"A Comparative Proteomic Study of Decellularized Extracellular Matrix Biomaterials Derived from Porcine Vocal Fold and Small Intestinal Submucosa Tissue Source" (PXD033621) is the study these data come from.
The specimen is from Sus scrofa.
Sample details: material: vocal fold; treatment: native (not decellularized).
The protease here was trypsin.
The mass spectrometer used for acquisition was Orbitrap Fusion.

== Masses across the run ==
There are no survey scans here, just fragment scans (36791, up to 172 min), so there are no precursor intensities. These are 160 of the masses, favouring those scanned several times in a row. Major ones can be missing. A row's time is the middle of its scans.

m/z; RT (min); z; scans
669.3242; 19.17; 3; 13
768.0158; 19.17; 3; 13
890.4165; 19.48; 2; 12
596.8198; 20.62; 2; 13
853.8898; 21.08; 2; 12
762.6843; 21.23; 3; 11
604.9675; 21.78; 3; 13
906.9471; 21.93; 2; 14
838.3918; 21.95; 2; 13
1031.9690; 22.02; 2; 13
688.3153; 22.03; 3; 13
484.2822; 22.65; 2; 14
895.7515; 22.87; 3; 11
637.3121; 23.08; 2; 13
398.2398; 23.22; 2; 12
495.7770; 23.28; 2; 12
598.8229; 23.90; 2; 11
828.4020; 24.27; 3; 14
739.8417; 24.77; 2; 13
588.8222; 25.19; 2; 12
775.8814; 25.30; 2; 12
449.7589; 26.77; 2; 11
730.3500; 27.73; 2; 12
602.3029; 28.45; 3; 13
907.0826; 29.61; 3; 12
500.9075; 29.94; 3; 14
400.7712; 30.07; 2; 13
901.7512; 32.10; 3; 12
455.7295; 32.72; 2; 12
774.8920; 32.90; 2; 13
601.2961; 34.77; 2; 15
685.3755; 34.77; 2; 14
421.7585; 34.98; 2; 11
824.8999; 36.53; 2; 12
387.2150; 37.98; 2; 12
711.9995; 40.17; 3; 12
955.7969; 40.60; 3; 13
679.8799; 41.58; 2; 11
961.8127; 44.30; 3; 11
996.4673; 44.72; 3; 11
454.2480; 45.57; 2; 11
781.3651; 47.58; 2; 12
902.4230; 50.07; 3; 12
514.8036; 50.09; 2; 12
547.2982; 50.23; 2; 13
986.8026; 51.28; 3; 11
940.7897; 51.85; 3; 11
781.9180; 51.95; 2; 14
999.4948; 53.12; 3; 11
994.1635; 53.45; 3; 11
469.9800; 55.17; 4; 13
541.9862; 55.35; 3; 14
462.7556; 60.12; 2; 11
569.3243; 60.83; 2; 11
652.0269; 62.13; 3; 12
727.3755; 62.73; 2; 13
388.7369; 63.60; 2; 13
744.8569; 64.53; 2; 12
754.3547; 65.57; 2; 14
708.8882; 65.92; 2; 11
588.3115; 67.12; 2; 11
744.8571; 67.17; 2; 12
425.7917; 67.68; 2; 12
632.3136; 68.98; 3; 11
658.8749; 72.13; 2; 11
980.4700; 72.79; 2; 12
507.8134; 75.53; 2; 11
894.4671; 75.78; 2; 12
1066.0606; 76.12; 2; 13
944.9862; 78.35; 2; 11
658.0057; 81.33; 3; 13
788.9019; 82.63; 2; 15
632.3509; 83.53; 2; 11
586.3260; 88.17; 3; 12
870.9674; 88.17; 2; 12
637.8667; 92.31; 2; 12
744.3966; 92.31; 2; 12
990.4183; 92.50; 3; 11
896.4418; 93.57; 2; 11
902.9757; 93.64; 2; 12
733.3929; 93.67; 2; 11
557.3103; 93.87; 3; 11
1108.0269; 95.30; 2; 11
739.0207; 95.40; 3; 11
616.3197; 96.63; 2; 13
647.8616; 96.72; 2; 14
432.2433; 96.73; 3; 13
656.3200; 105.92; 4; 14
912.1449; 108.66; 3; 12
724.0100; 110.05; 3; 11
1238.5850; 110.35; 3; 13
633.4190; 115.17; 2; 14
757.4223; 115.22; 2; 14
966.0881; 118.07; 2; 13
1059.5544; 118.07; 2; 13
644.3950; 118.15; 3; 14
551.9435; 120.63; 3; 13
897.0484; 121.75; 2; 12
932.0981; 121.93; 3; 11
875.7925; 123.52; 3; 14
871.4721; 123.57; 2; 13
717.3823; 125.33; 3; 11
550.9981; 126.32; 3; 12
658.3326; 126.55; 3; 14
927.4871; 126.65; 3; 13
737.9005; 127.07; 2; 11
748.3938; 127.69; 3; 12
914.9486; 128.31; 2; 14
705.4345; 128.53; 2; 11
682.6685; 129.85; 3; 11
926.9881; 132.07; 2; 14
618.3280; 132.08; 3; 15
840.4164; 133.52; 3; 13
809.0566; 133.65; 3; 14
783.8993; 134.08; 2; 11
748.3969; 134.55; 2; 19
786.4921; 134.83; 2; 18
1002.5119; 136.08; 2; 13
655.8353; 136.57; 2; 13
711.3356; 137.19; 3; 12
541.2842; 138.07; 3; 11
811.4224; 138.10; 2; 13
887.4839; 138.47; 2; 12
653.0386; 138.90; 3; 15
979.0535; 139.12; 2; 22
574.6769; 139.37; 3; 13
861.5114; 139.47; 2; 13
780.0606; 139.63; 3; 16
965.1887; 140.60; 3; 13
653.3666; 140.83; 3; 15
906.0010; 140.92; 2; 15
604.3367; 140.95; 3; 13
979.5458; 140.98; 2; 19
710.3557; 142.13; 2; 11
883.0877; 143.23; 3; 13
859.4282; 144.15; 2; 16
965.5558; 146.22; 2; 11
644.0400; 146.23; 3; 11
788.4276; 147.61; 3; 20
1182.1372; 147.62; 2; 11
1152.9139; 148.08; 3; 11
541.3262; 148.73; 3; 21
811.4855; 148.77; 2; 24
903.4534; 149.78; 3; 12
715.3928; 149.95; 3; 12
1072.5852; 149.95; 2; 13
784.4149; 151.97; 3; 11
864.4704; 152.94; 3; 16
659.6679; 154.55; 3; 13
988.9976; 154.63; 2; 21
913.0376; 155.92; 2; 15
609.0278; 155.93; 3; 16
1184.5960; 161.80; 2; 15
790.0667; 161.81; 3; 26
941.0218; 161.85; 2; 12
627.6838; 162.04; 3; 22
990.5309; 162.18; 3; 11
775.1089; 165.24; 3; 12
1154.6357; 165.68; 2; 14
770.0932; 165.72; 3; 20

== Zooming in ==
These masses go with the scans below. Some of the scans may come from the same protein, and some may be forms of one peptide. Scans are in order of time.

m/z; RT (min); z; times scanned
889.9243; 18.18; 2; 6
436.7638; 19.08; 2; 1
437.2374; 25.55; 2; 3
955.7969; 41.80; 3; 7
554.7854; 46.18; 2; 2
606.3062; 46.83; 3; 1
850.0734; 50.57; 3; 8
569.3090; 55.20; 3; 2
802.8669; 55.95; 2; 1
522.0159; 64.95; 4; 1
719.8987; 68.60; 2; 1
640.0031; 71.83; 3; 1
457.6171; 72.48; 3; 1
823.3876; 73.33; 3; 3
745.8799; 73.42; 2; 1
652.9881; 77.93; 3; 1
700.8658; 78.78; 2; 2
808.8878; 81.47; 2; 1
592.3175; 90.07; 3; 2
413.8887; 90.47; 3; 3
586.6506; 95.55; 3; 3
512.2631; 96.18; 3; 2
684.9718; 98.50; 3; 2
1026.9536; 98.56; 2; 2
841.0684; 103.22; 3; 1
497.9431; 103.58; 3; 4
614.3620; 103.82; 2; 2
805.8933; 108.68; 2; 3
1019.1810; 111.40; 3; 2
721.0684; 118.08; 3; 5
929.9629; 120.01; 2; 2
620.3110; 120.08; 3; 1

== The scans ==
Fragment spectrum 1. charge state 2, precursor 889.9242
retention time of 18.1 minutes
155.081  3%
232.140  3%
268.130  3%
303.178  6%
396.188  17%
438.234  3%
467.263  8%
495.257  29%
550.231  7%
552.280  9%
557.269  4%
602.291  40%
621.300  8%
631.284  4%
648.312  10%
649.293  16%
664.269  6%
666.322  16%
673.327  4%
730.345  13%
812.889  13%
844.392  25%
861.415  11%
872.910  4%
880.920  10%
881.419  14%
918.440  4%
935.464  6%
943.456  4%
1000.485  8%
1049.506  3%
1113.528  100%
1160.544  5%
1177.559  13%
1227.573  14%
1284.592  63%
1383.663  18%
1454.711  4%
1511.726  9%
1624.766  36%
Peak assignments: -
Sequences that fit: unassigned

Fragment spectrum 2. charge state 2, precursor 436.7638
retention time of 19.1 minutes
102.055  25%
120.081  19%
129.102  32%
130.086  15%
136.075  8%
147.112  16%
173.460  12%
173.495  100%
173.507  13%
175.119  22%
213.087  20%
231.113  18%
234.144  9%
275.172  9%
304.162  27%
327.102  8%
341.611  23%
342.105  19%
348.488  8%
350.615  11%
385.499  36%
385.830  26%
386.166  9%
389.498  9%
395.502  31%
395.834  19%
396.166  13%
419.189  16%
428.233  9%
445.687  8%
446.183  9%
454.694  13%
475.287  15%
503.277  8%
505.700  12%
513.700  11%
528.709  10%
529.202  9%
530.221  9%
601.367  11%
Peak assignments: 129.102 [y1-H2O] | 130.086 [y1-NH3] | 147.112 [y1] | 275.172 [y3] | 601.367 [y6]
Sequences that fit:
1) ATVQVVAGK: probable, 90%

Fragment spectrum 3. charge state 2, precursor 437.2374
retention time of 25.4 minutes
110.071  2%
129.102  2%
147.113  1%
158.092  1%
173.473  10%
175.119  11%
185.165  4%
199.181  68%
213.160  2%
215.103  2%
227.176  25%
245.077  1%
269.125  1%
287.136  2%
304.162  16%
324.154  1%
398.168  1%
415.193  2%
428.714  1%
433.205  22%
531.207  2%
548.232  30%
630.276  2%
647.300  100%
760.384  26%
Peak assignments: 158.092 [y1-NH3] | 175.119 [y1] | 185.165 [internal LV-CO] | 199.181 [a2] | 213.160 [internal LV] | 215.103 [internal VD] | 227.176 [b2] | 245.077 [internal DE] | 287.136 [y2-NH3] | 304.162 [y2] | 324.154 [y5++] | 415.193 [y3-H2O] | 433.205 [y3] | 531.207 [y4-NH3] | 548.232 [y4] | 630.276 [y5-NH3] | 647.300 [y5] | 760.384 [y6]
Sequences that fit:
1) ILVDEER: confident, 99%

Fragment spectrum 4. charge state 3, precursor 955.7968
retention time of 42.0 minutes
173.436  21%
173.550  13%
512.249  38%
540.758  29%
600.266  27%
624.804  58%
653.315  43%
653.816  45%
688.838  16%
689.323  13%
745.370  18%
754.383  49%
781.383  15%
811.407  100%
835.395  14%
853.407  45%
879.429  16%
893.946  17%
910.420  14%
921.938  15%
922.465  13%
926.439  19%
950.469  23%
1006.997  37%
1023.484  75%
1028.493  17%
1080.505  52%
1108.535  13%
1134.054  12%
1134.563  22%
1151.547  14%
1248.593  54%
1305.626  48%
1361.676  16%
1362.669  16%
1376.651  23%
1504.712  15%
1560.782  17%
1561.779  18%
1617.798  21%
Peak assignments: -
Sequences that fit: none found

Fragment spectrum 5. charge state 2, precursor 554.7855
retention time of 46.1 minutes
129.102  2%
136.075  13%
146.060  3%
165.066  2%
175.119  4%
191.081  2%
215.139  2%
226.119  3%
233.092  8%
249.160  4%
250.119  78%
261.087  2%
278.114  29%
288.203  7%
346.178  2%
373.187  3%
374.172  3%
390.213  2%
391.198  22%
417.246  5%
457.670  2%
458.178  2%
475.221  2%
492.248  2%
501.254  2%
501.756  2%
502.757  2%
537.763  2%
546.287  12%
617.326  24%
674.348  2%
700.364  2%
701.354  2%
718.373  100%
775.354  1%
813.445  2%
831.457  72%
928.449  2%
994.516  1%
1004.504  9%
Peak assignments: 136.075 [imm. Y] | 175.119 [y1] | 215.139 [internal IT] | 250.119 [a2] | 261.087 [b2-NH3] | 278.114 [b2] | 288.203 [y2] | 373.187 [b3-H2O] | 374.172 [b3-NH3] | 391.198 [b3] | 417.246 [y3] | 475.221 [b4-NH3] | 492.248 [b4] | 546.287 [y4] | 617.326 [y5] | 700.364 [y6-H2O] | 718.373 [y6] | 813.445 [y7-H2O] | 831.457 [y7] | 994.516 [y8]
Sequences that fit:
1) NYITAEELR: confident, 99%

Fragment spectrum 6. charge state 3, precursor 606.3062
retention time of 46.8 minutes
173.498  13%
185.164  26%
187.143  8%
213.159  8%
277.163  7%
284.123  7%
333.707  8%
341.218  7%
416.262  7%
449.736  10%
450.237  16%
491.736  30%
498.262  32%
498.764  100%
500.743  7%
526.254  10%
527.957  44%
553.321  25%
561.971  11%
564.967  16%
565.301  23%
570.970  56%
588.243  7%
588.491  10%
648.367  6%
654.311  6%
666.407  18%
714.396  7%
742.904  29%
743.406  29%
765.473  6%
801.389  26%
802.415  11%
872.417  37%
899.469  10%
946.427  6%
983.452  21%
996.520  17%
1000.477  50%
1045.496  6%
Peak assignments: -
Sequences that fit: no reliable match
Several fragments fit a peptide of similar m/z: LVQAFQYTDK, charge 2, m/z 606.82; its peaks: 213.159 [b2] | 341.218 [b3] | 526.254 [y4] | 654.311 [y5] | 872.417 [y7] | 1000.477 [y8]

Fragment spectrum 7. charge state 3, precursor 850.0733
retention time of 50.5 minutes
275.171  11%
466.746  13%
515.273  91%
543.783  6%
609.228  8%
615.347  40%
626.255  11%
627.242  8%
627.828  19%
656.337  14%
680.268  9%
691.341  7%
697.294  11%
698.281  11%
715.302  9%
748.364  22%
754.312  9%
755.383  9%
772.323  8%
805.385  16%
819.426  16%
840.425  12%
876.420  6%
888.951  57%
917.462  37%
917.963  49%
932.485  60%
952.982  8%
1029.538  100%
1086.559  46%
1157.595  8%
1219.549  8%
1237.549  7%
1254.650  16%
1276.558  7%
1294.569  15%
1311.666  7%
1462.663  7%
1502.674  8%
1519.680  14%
Peak assignments: -
Sequences that fit: no reliable match

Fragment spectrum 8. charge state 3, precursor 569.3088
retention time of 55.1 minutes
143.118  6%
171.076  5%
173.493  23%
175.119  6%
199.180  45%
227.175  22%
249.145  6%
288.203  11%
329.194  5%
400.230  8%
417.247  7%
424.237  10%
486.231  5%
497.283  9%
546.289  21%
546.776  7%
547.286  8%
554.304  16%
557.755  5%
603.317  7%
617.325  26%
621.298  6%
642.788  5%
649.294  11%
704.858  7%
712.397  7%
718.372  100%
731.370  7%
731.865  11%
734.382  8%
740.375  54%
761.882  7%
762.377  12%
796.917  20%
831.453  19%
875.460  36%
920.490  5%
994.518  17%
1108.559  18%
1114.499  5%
Relative to scan 5, the neutral mass is about 597.35 Da heavier. The peaks in common include scan 5's y1, y2, y3, y4, y5, y6, y7 and y8. Shifted by that mass: that scan's b2 to 875.460 (b8 here).
Peak assignments: 175.119 [y1] | 199.180 [a2] | 227.175 [b2] | 288.203 [y2] | 417.247 [y3] | 546.289 [y4] | 617.325 [y5] | 704.858 [y12++] | 712.397 [b7] | 718.372 [y6] | 731.370 [y13-H2O++] | 731.865 [y13-NH3++] | 740.375 [y13++] | 796.917 [y14++] | 831.453 [y7] | 875.460 [b8] | 994.518 [y8] | 1108.559 [y9]
Sequences that fit:
1) ILAGDKNYITAEELR: confident, 99%

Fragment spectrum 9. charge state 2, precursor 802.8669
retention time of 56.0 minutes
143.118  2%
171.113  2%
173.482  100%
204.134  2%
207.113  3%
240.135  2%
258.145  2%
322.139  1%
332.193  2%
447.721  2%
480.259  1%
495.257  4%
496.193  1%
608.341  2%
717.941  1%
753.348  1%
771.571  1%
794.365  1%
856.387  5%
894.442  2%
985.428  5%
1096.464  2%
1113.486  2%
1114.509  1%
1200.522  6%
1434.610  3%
Peak assignments: 143.118 [a2] | 171.113 [b2] | 204.134 [y2] | 240.135 [b3-H2O] | 258.145 [b3] | 322.139 [internal SFS] | 332.193 [y3] | 495.257 [y4] | 608.341 [y5] | 856.387 [y7] | 985.428 [y8] | 1096.464 [y9-NH3] | 1113.486 [y9] | 1200.522 [y10] | 1434.610 [y12]
Sequences that fit:
1) VASFSQEC(cm)SLYQGK: confident, 99%

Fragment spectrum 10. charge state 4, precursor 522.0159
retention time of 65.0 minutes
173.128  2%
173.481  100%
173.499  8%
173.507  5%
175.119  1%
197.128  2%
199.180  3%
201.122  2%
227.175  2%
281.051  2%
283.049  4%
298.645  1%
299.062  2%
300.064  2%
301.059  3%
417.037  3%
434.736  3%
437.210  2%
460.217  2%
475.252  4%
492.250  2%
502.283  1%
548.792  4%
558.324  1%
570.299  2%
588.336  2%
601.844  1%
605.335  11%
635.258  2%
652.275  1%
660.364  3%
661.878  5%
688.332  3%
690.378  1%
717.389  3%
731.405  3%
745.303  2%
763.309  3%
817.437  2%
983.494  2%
Peak assignments: 434.736 [y8++] | 492.250 [y9++] | 548.792 [y10++] | 570.299 [y15+++] | 605.335 [y11++] | 660.364 [y6] | 661.878 [y12++] | 717.389 [y13-NH3++] | 731.405 [y7] | 745.303 [b6-H2O] | 763.309 [b6] | 983.494 [y9]
Sequences that fit:
1) QFTPC(cm)QLLIDHASSPNKK: confident, 99%

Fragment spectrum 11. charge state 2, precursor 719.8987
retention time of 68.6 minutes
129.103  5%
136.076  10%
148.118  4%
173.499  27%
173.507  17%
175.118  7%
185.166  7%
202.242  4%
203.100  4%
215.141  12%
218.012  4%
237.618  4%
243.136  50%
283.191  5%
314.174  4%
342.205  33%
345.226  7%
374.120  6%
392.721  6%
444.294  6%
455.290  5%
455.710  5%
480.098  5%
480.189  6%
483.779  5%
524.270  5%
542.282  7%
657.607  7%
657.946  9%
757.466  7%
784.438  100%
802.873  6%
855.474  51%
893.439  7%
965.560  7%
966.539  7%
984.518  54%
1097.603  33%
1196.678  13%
Peak assignments: 175.118 [y1] | 215.141 [a2] | 243.136 [b2] | 314.174 [internal LEA] | 342.205 [b3] | 345.226 [y3] | 392.721 [y7++] | 444.294 [y4] | 455.290 [b4] | 784.438 [y7] | 855.474 [y8] | 984.518 [y9] | 1097.603 [y10] | 1196.678 [y11]
Sequences that fit:
1) LEVLEAPQDVAVR: confident, 99%

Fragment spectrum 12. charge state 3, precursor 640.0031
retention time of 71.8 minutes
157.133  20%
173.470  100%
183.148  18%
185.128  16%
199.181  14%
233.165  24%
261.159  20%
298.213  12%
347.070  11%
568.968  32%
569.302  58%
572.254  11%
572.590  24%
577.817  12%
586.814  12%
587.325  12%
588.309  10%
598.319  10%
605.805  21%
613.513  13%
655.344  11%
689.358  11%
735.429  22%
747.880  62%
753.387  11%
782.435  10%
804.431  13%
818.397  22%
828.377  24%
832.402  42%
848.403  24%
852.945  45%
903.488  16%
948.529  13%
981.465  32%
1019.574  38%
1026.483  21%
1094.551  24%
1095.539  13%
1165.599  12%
Peak assignments: 568.968 [y18+++] | 569.302 [y18+++ 13C] | 605.805 [y12++] | 655.344 [y13++] | 747.880 [y16++] | 804.431 [y17++] | 832.402 [y8] | 852.945 [y18++] | 1026.483 [y10]
Sequences that fit:
1) VNPLGGAVALGHPLGC(cm)TGAR: probable, 90%
Probably mixed in: IALYETPTGWK, charge 2, m/z 639.84; its peaks: 185.128 [b2] | 298.213 [b3] | 981.465 [y8] | 1094.551 [y9] | 1165.599 [y10]

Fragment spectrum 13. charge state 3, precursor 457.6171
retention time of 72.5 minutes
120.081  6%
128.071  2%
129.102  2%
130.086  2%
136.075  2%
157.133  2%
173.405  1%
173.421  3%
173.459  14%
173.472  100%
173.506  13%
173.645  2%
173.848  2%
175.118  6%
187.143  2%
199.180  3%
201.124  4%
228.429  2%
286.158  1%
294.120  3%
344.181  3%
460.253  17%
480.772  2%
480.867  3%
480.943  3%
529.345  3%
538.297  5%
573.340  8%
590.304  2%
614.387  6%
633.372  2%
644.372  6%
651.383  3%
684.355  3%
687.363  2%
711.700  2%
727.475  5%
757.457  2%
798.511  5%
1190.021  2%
Peak assignments: 175.118 [y1] | 460.253 [y4] | 573.340 [y5] | 614.387 [b6] | 644.372 [y6] | 727.475 [b7] | 757.457 [y7] | 798.511 [b8]
Sequences that fit:
1) KLSTIALALGVER: probable, 90%

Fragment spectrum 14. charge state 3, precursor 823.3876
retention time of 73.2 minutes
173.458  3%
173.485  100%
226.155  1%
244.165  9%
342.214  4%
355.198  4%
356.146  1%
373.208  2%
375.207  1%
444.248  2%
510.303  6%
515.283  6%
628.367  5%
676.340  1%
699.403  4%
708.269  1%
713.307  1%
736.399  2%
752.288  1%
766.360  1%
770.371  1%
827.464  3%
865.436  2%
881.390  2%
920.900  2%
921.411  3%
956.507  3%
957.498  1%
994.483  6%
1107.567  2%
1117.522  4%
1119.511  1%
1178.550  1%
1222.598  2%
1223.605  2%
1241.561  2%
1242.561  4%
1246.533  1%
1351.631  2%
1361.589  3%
Peak assignments: 226.155 [y2-H2O] | 244.165 [y2] | 342.214 [b4] | 355.198 [y3-H2O] | 356.146 [internal PEE] | 373.208 [y3] | 444.248 [y4] | 510.303 [b6] | 515.283 [y5] | 628.367 [y6] | 699.403 [y7] | 736.399 [b8] | 827.464 [y8] | 865.436 [b9] | 920.900 [b17++] | 956.507 [y9] | 994.483 [b10] | 1107.567 [b11] | 1117.522 [y10] | 1222.598 [b12] | 1223.605 [b12 13C] | 1351.631 [b13] | 1361.589 [y12]
Sequences that fit:
1) KAAAPAPEEELDEC(cm)EQALAAEPK: confident, 99%

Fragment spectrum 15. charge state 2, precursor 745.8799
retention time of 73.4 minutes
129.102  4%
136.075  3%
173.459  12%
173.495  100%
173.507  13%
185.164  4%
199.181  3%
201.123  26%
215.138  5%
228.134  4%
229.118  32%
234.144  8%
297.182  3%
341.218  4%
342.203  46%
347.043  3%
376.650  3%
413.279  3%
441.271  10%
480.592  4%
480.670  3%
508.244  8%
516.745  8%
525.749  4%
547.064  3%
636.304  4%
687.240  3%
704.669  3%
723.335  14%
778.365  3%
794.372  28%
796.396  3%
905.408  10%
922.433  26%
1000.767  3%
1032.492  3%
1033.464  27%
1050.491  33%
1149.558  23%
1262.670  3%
Peak assignments: 129.102 [y1-H2O] | 201.123 [a2] | 228.134 [internal VQ] | 229.118 [b2] | 234.144 [y2] | 341.218 [internal LVQ] | 342.203 [b3] | 413.279 [a4] | 441.271 [b4] | 508.244 [y4] | 516.745 [y9-H2O++] | 525.749 [y9++] | 636.304 [y5] | 723.335 [y6] | 794.372 [y7] | 905.408 [y8-NH3] | 922.433 [y8] | 1033.464 [y9-NH3] | 1050.491 [y9] | 1149.558 [y10]
Sequences that fit:
1) DLLVQQASQC(cm)LSK: confident, 99%

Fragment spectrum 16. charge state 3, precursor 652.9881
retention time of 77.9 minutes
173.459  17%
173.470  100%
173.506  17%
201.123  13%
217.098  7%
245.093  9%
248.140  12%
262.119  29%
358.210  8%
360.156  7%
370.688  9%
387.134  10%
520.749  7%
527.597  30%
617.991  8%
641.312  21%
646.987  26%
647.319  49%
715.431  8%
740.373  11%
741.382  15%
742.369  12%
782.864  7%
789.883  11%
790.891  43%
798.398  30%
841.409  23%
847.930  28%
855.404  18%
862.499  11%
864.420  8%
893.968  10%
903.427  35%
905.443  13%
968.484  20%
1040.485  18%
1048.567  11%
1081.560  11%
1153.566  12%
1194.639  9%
Compared with scan 10, this peptide measures about 128.09 Da lighter. Moved by the same mass, divided by the ion's charge: that scan's y8++ to 370.688 (y7++ here), y9 to 855.404 (y8 here), y15+++ to 527.597 (y14+++ here).
Peak assignments: 248.140 [a2] | 358.210 [y3] | 360.156 [b3-NH3] | 370.688 [y7++] | 387.134 [internal PC(cm)Q] | 527.597 [y14+++] | 646.987 [precursor-H2O+++] | 647.319 [precursor-NH3+++] | 740.373 [y7] | 742.369 [y13++] | 790.891 [y14++] | 841.409 [y15++] | 855.404 [y8] | 968.484 [y9] | 1081.560 [y10] | 1194.639 [y11]
Sequences that fit:
1) QFTPC(cm)QLLIDHASSPNK: confident, 99%

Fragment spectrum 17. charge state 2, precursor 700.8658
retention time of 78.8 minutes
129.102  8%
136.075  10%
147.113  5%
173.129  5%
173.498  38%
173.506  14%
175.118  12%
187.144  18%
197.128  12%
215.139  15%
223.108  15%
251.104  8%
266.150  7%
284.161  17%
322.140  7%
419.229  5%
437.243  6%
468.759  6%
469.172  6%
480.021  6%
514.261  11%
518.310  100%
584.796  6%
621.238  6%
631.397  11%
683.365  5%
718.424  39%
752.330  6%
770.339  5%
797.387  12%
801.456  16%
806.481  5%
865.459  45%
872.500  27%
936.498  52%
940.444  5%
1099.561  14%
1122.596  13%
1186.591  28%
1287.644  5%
Peak assignments: 136.075 [imm. Y] | 175.118 [y1] | 187.144 [a2] | 197.128 [b2-H2O] | 215.139 [b2] | 223.108 [internal SY-CO] | 251.104 [internal SY] | 284.161 [b3-H2O] | 322.140 [internal SYA] | 468.759 [y8++] | 469.172 [internal SYAM(ox)] | 518.310 [y4] | 584.796 [y10-H2O++] | 631.397 [y5] | 718.424 [y6] | 752.330 [b7-H2O] | 770.339 [b7] | 865.459 [y7] | 872.500 [y8-CH4SO] | 936.498 [y8] | 1099.561 [y9] | 1122.596 [y10-CH4SO] | 1186.591 [y10] | 1287.644 [y11]
Sequences that fit:
1) LTSYAM(ox)SIPFVR: confident, 99%

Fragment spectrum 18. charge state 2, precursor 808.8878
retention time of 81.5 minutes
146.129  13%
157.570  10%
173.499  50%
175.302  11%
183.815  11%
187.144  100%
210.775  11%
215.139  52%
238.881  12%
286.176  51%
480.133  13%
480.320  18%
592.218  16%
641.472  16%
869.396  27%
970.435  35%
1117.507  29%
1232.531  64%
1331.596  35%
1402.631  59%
Peak assignments: 187.144 [a2] | 215.139 [b2] | 286.176 [b3] | 869.396 [y7] | 970.435 [y8] | 1117.507 [y9] | 1232.531 [y10] | 1331.596 [y11] | 1402.631 [y12]
Sequences that fit:
1) TIAVDFTSEDIYDK: probable, 90%

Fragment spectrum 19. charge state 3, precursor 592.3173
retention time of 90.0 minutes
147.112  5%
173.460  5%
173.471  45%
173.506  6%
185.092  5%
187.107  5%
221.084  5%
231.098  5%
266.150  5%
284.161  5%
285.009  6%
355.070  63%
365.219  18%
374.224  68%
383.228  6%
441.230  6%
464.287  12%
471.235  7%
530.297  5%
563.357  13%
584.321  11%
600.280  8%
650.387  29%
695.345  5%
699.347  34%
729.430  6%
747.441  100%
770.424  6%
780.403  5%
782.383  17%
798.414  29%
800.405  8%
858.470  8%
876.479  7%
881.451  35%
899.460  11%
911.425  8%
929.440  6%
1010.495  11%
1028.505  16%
Peak assignments: 147.112 [y1] | 185.092 [internal PS] | 187.107 [b2] | 231.098 [internal TE] | 266.150 [internal PSV-H2O] | 284.161 [internal PSV] | 365.219 [y3] | 374.224 [y7++] | 383.228 [internal PSVV] | 441.230 [b8-H2O++] | 464.287 [y4] | 471.235 [b4] | 530.297 [internal PSVVF] | 563.357 [y5] | 584.321 [b5] | 650.387 [y6] | 699.347 [b6] | 729.430 [y7-H2O] | 747.441 [y7] | 770.424 [a7] | 780.403 [b7-H2O] | 798.414 [b7] | 858.470 [y8-H2O] | 876.479 [y8] | 881.451 [b8-H2O] | 899.460 [b8] | 1010.495 [b9-H2O] | 1028.505 [b9]
Sequences that fit:
1) VSFHLDVTEPSVVFAK: confident, 99%

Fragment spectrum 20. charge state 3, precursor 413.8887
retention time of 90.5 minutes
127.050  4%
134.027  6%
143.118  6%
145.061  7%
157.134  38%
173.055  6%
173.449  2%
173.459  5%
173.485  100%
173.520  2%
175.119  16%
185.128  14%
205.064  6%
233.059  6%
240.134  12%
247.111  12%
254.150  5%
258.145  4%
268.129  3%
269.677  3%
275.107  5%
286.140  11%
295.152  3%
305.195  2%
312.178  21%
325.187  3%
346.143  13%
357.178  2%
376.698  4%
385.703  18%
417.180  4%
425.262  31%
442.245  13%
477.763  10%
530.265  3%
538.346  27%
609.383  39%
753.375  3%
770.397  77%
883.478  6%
Peak assignments: 145.061 [a2] | 157.134 [internal LA-CO] | 173.055 [b2] | 175.119 [y1] | 185.128 [internal LA] | 205.064 [internal C(cm)A-CO] | 233.059 [internal C(cm)A] | 247.111 [internal LC(cm)-CO] | 258.145 [a3] | 268.129 [b3-H2O] | 269.677 [y4++] | 275.107 [internal LC(cm)] | 286.140 [b3] | 295.152 [y2-NH3] | 305.195 [y5++] | 312.178 [y2] | 346.143 [internal ALC(cm)] | 357.178 [b4] | 385.703 [y6++] | 417.180 [internal ALC(cm)A] | 425.262 [y3] | 442.245 [y7++] | 477.763 [y8++] | 538.346 [y4] | 609.383 [y5] | 753.375 [y6-NH3] | 770.397 [y6] | 883.478 [y7]
Sequences that fit:
1) DGLALC(cm)ALIHR: confident, 99%

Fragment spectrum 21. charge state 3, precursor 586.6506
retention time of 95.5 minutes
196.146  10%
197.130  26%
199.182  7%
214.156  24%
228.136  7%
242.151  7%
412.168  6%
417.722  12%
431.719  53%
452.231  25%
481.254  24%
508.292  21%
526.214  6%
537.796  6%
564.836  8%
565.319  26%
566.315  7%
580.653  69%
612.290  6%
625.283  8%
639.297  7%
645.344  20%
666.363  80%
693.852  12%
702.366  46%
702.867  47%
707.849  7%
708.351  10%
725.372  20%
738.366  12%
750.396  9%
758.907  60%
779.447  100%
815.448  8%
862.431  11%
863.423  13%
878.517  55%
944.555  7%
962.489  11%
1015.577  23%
Peak assignments: 214.156 [a2] | 228.136 [internal LN] | 242.151 [b2] | 412.168 [internal C(cm)LH] | 431.719 [b7-H2O++] | 452.231 [y3] | 481.254 [b8-H2O++] | 508.292 [y8++] | 526.214 [internal NC(cm)LH] | 537.796 [b9-H2O++] | 564.836 [y9++] | 565.319 [y4] | 580.653 [precursor-H2O+++] | 612.290 [b5-H2O] | 645.344 [y10++] | 666.363 [y5] | 693.852 [y11-NH3++] | 702.366 [y11++] | 702.867 [y11++ 13C] | 725.372 [b6-H2O] | 750.396 [y12-NH3++] | 758.907 [y12++] | 779.447 [y6] | 815.448 [y13++] | 862.431 [b7-H2O] | 863.423 [b7-NH3] | 878.517 [y7] | 962.489 [b8-NH3] | 1015.577 [y8]
Sequences that fit:
1) QLLNC(cm)LHVITLYNR: confident, 99%

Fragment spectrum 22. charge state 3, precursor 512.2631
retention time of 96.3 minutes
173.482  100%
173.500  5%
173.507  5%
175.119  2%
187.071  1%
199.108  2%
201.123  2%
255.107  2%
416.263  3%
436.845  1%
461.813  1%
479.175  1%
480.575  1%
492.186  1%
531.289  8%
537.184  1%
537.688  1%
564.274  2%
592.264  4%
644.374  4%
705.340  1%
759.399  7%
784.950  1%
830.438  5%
Peak assignments: 175.119 [y1] | 416.263 [y3] | 479.175 [internal GEEY] | 531.289 [y4] | 592.264 [b5] | 644.374 [y5] | 705.340 [b6] | 759.399 [y6] | 830.438 [y7]
Sequences that fit:
1) IGEEYIADLDQLR: confident, 99%

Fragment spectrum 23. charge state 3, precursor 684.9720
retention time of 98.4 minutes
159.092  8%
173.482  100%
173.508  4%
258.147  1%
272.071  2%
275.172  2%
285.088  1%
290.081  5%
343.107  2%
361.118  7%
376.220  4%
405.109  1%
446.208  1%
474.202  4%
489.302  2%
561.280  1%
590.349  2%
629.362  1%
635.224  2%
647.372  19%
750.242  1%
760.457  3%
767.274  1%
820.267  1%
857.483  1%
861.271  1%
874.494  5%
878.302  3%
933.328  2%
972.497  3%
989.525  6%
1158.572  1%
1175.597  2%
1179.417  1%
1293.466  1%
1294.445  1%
Peak assignments: 159.092 [imm. W] | 258.147 [y2-NH3] | 272.071 [b2-H2O] | 275.172 [y2] | 290.081 [b2] | 343.107 [b3-H2O] | 361.118 [b3] | 376.220 [y3] | 405.109 [internal C(cm)DQ] | 446.208 [a4] | 474.202 [b4] | 489.302 [y4] | 590.349 [y5] | 629.362 [y6-H2O] | 635.224 [b5] | 647.372 [y6] | 750.242 [b6] | 760.457 [y7] | 861.271 [b7-NH3] | 874.494 [y8] | 878.302 [b7] | 972.497 [y9-NH3] | 989.525 [y9] | 1158.572 [y10-NH3] | 1175.597 [y10] | 1179.417 [b9]
Sequences that fit:
1) C(cm)QAIC(cm)DQWDNLGTLTQK: confident, 99%

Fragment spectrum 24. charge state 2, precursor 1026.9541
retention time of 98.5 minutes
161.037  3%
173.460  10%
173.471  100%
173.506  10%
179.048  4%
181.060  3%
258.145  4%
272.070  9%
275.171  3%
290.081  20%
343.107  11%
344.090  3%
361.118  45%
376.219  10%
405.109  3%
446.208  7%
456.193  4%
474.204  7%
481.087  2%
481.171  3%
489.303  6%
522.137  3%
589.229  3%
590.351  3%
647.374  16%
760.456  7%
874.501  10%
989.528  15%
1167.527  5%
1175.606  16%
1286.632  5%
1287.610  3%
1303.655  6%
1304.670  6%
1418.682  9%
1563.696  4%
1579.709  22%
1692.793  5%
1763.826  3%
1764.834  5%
The same neutral mass as scan 23, at another charge and at about the same time. The peaks in common include scan 23's y3, y4, y5, y6, y7, y8, y9 and y10.
Peak assignments: 258.145 [y2-NH3] | 272.070 [b2-H2O] | 275.171 [y2] | 290.081 [b2] | 343.107 [b3-H2O] | 344.090 [b3-NH3] | 361.118 [b3] | 376.219 [y3] | 405.109 [internal C(cm)DQ] | 446.208 [a4] | 456.193 [b4-H2O] | 474.204 [b4] | 489.303 [y4] | 590.351 [y5] | 647.374 [y6] | 760.456 [y7] | 874.501 [y8] | 989.528 [y9] | 1175.606 [y10] | 1286.632 [y11-NH3] | 1303.655 [y11] | 1304.670 [y11 13C] | 1418.682 [y12] | 1579.709 [y13] | 1692.793 [y14] | 1763.826 [y15] | 1764.834 [y15 13C]
Sequences that fit:
1) C(cm)QAIC(cm)DQWDNLGTLTQK: confident, 99%

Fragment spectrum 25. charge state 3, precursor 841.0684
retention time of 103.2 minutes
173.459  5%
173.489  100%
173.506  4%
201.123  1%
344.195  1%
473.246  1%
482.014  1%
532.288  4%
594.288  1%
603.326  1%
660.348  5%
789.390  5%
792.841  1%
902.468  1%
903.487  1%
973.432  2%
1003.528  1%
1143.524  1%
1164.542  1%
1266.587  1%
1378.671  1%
Peak assignments: 532.288 [y4] | 603.326 [y5] | 660.348 [y6] | 789.390 [y7] | 902.468 [y8] | 1003.528 [y9] | 1143.524 [b11] | 1164.542 [y10] | 1378.671 [y12]
Sequences that fit:
1) AVPFVEGEDAQITC(cm)TIEGAPYPR: probable, 90%

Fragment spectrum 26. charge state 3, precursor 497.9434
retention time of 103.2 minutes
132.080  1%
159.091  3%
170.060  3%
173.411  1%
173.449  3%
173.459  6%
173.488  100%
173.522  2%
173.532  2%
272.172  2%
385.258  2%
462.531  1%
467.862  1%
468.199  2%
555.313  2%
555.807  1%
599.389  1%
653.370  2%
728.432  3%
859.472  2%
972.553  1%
Peak assignments: 159.091 [imm. W] | 272.172 [y2] | 385.258 [y3] | 555.313 [y9++] | 599.389 [y5] | 653.370 [y11++] | 728.432 [y6] | 859.472 [y7] | 972.553 [y8]
Sequences that fit:
1) WPVHLMETLLPR: probable, 90%

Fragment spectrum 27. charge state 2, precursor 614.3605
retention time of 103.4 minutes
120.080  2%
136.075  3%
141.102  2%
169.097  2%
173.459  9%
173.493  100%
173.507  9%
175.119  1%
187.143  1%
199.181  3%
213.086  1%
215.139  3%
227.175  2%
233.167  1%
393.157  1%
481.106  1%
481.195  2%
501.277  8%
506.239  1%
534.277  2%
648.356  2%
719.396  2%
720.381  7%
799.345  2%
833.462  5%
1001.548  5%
Peak assignments: 175.119 [y1] | 199.181 [a2] | 227.175 [b2] | 393.157 [y3] | 501.277 [y9++] | 506.239 [y4] | 720.381 [y6] | 833.462 [y7] | 1001.548 [y9]
Sequences that fit:
1) LLPAITILGC(cm)R: confident, 99%

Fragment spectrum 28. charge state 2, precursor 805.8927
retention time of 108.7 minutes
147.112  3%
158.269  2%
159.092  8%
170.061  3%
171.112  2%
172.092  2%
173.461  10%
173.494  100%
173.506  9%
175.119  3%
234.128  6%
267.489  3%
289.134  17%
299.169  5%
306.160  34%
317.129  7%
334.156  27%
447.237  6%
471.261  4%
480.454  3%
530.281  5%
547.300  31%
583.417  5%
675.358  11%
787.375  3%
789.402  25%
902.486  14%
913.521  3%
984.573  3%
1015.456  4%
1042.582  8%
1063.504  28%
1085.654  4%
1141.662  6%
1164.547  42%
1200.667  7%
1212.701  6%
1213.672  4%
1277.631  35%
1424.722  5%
Peak assignments: 159.092 [imm. W] | 175.119 [y1] | 306.160 [a2] | 334.156 [b2] | 447.237 [b3] | 530.281 [b4-H2O] | 547.300 [y4] | 675.358 [y5] | 789.402 [y6] | 902.486 [y7] | 1063.504 [y8] | 1164.547 [y9] | 1277.631 [y10]
Sequences that fit:
1) WFLTC(cm)INQPQFR: confident, 99%

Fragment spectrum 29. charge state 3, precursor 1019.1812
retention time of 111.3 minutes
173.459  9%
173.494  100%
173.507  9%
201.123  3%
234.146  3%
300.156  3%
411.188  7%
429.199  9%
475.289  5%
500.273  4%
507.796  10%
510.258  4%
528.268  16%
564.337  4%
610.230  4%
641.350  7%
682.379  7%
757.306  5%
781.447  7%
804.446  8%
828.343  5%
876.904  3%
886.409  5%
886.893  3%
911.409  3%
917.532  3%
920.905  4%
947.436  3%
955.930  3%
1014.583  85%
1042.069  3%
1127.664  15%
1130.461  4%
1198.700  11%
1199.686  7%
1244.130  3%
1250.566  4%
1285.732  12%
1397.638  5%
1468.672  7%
Peak assignments: 201.123 [a2] | 234.146 [y2] | 300.156 [internal VEA] | 411.188 [b4-H2O] | 429.199 [b4] | 475.289 [y5] | 500.273 [a5] | 507.796 [y10++] | 510.258 [b5-H2O] | 528.268 [b5] | 564.337 [y11++] | 610.230 [internal PDHC(cm)V] | 641.350 [b6] | 804.446 [y8] | 876.904 [b16-H2O++] | 917.532 [y9] | 920.905 [b17-NH3++] | 955.930 [b18-H2O++] | 1014.583 [y10] | 1127.664 [y11] | 1198.700 [y12] | 1250.566 [b11] | 1285.732 [y13] | 1397.638 [b12] | 1468.672 [b13]
Sequences that fit:
1) EVEAVIPDHC(cm)VFASNTSALPISEIAAVSK: confident, 99%

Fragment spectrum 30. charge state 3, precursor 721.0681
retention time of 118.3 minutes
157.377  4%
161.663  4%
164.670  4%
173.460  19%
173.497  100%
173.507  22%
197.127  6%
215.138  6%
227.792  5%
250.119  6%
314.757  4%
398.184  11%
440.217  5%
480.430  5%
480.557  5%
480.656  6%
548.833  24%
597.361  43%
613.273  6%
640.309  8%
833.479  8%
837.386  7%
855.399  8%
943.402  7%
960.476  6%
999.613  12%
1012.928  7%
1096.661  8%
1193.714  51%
Peak assignments: 215.138 [a2] | 398.184 [internal PNW] | 440.217 [b4-H2O] | 548.833 [y10++] | 597.361 [y11++] | 837.386 [b7-H2O] | 855.399 [b7] | 999.613 [y9] | 1096.661 [y10] | 1193.714 [y11]
Sequences that fit:
1) EISQPNWIPPPEVTLVLTK: possible, 60%
2) something unlisted: possible, 40%

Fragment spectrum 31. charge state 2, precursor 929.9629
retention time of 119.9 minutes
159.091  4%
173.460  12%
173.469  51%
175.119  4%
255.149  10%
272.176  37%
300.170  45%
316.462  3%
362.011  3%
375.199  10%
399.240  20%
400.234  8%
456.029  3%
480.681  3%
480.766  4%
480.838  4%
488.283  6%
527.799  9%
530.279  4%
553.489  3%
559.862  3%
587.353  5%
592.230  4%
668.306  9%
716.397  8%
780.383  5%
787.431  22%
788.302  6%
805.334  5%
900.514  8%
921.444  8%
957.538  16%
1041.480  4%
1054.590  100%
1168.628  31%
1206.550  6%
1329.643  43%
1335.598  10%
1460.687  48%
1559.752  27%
Peak assignments: 159.091 [imm. W] | 175.119 [y1] | 272.176 [a2] | 300.170 [b2] | 375.199 [y3] | 399.240 [b3] | 488.283 [y4] | 527.799 [y10++] | 530.279 [b4] | 587.353 [y5] | 716.397 [y6] | 780.383 [y14++] | 787.431 [y7] | 788.302 [b6-NH3] | 805.334 [b6] | 900.514 [y8] | 921.444 [precursor-NH3++] | 957.538 [y9] | 1054.590 [y10] | 1168.628 [y11] | 1329.643 [y12] | 1460.687 [y13] | 1559.752 [y14]
Sequences that fit:
1) WLVMC(cm)NPGLAEVIAER: confident, 99%

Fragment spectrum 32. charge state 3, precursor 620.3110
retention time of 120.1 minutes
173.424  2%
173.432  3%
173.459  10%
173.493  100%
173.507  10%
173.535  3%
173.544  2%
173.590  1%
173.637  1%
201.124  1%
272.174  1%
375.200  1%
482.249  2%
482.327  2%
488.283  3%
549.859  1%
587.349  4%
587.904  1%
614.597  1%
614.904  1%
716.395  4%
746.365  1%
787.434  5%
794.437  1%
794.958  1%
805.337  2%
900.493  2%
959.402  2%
The same neutral mass as scan 31, at another charge and at about the same time. Shared peaks include that scan's b6, y3, y4, y5, y6 and y7.
Peak assignments: 272.174 [a2] | 375.200 [y3] | 488.283 [y4] | 587.349 [y5] | 716.395 [y6] | 787.434 [y7] | 805.337 [b6] | 959.402 [b8]
Sequences that fit:
1) WLVMC(cm)NPGLAEVIAER: probable, 90%

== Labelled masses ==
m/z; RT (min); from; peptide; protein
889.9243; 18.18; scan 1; unassigned; -
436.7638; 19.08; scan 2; ATVQVVAGK; KNG1
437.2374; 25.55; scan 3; ILVDEER; Alpha-1,4 glucan phosphorylase (A0A8D0SYG6)
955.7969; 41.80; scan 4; unassigned; -
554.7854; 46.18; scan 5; NYITAEELR; Alpha-actinin-3 (A0A4X1TK61)
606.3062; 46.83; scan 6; unassigned; -
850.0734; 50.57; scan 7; unassigned; -
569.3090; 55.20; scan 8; ILAGDKNYITAEELR; Alpha-actinin-3 (A0A4X1TK61)
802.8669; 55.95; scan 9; VASFSQEC(cm)SLYQGK; KNG1
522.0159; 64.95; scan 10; QFTPC(cm)QLLIDHASSPNKK; HADHA
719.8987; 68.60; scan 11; LEVLEAPQDVAVR; non-specific serine/threonine protein kinase (A0A8D1NFF7)
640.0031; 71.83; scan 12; VNPLGGAVALGHPLGC(cm)TGAR; ACAA1
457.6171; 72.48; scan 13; KLSTIALALGVER; PPP2R1A (or a close relative)
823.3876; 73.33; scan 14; KAAAPAPEEELDEC(cm)EQALAAEPK; EEF1G
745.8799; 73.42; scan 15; DLLVQQASQC(cm)LSK; Heterogeneous nuclear ribonucleoprotein U-like protein 2 (A0A4X1VK55)
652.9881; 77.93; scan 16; QFTPC(cm)QLLIDHASSPNK; HADHA
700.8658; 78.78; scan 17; LTSYAM(ox)SIPFVR; HADHA
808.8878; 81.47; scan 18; TIAVDFTSEDIYDK; HSD17B12
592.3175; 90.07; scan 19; VSFHLDVTEPSVVFAK; non-specific serine/threonine protein kinase (A0A8D1NFF7)
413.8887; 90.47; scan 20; DGLALC(cm)ALIHR; Alpha-actinin-3 (A0A4X1TK61)
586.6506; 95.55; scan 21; QLLNC(cm)LHVITLYNR; Alpha-1,4 glucan phosphorylase (A0A8D0SYG6)
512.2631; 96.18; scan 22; IGEEYIADLDQLR; Alpha-1,4 glucan phosphorylase (A0A8D0SYG6)
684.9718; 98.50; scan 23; C(cm)QAIC(cm)DQWDNLGTLTQK; Alpha-actinin-3 (A0A4X1TK61)
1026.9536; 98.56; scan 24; C(cm)QAIC(cm)DQWDNLGTLTQK; Alpha-actinin-3 (A0A4X1TK61)
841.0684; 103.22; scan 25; AVPFVEGEDAQITC(cm)TIEGAPYPR; non-specific serine/threonine protein kinase (A0A8D1NFF7)
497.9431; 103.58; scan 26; WPVHLMETLLPR; Alpha-1,4 glucan phosphorylase (A0A8D0SYG6)
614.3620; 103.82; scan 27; LLPAITILGC(cm)R; GMPPA
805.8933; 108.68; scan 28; WFLTC(cm)INQPQFR; EEF1G
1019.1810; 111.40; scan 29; EVEAVIPDHC(cm)VFASNTSALPISEIAAVSK; HADHA
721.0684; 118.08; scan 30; EISQPNWIPPPEVTLVLTK (uncertain); Protein disulfide-isomerase (A0A8D0U721), if the peptide is right
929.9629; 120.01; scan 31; WLVMC(cm)NPGLAEVIAER; Alpha-1,4 glucan phosphorylase (A0A8D0SYG6)
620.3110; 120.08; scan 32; WLVMC(cm)NPGLAEVIAER; Alpha-1,4 glucan phosphorylase (A0A8D0SYG6)

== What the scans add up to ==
- Scans 2 and 9: 2 peptides of Thiol proteinase inhibitor (KNG1, A0A8D1R1V5). These scans cover residues 241-254 and 307-315 of its 632 residues.
- Scans 3, 21, 22, 26, 31 and 32: 5 peptides of Alpha-1,4 glucan phosphorylase (A0A8D0SYG6). These scans cover residues 359-365, 394-405, 498-526 and 583-596 of its 848 residues.
- Scans 5, 8, 20, 23 and 24: 4 peptides of Alpha-actinin-3 (A0A4X1TK61). These scans cover residues 190-200, 491-507 and 845-859 of its 902 residues.
- Scans 10, 16, 17 and 29: 4 peptides of Trifunctional enzyme subunit alpha, mitochondrial (HADHA, Q29554). These scans cover residues 268-279, 461-489 and 743-760 of its 763 residues.
- Scans 11, 19 and 25: 3 peptides of non-specific serine/threonine protein kinase (A0A8D1NFF7). These scans cover residues 1120-1135, 5008-5020 and 6663-6685 of its 7155 residues.
- Scans 14 and 28: 2 peptides of Elongation factor 1-gamma (EEF1G, Q29387). These scans cover residues 185-196 and 248-270 of its 432 residues.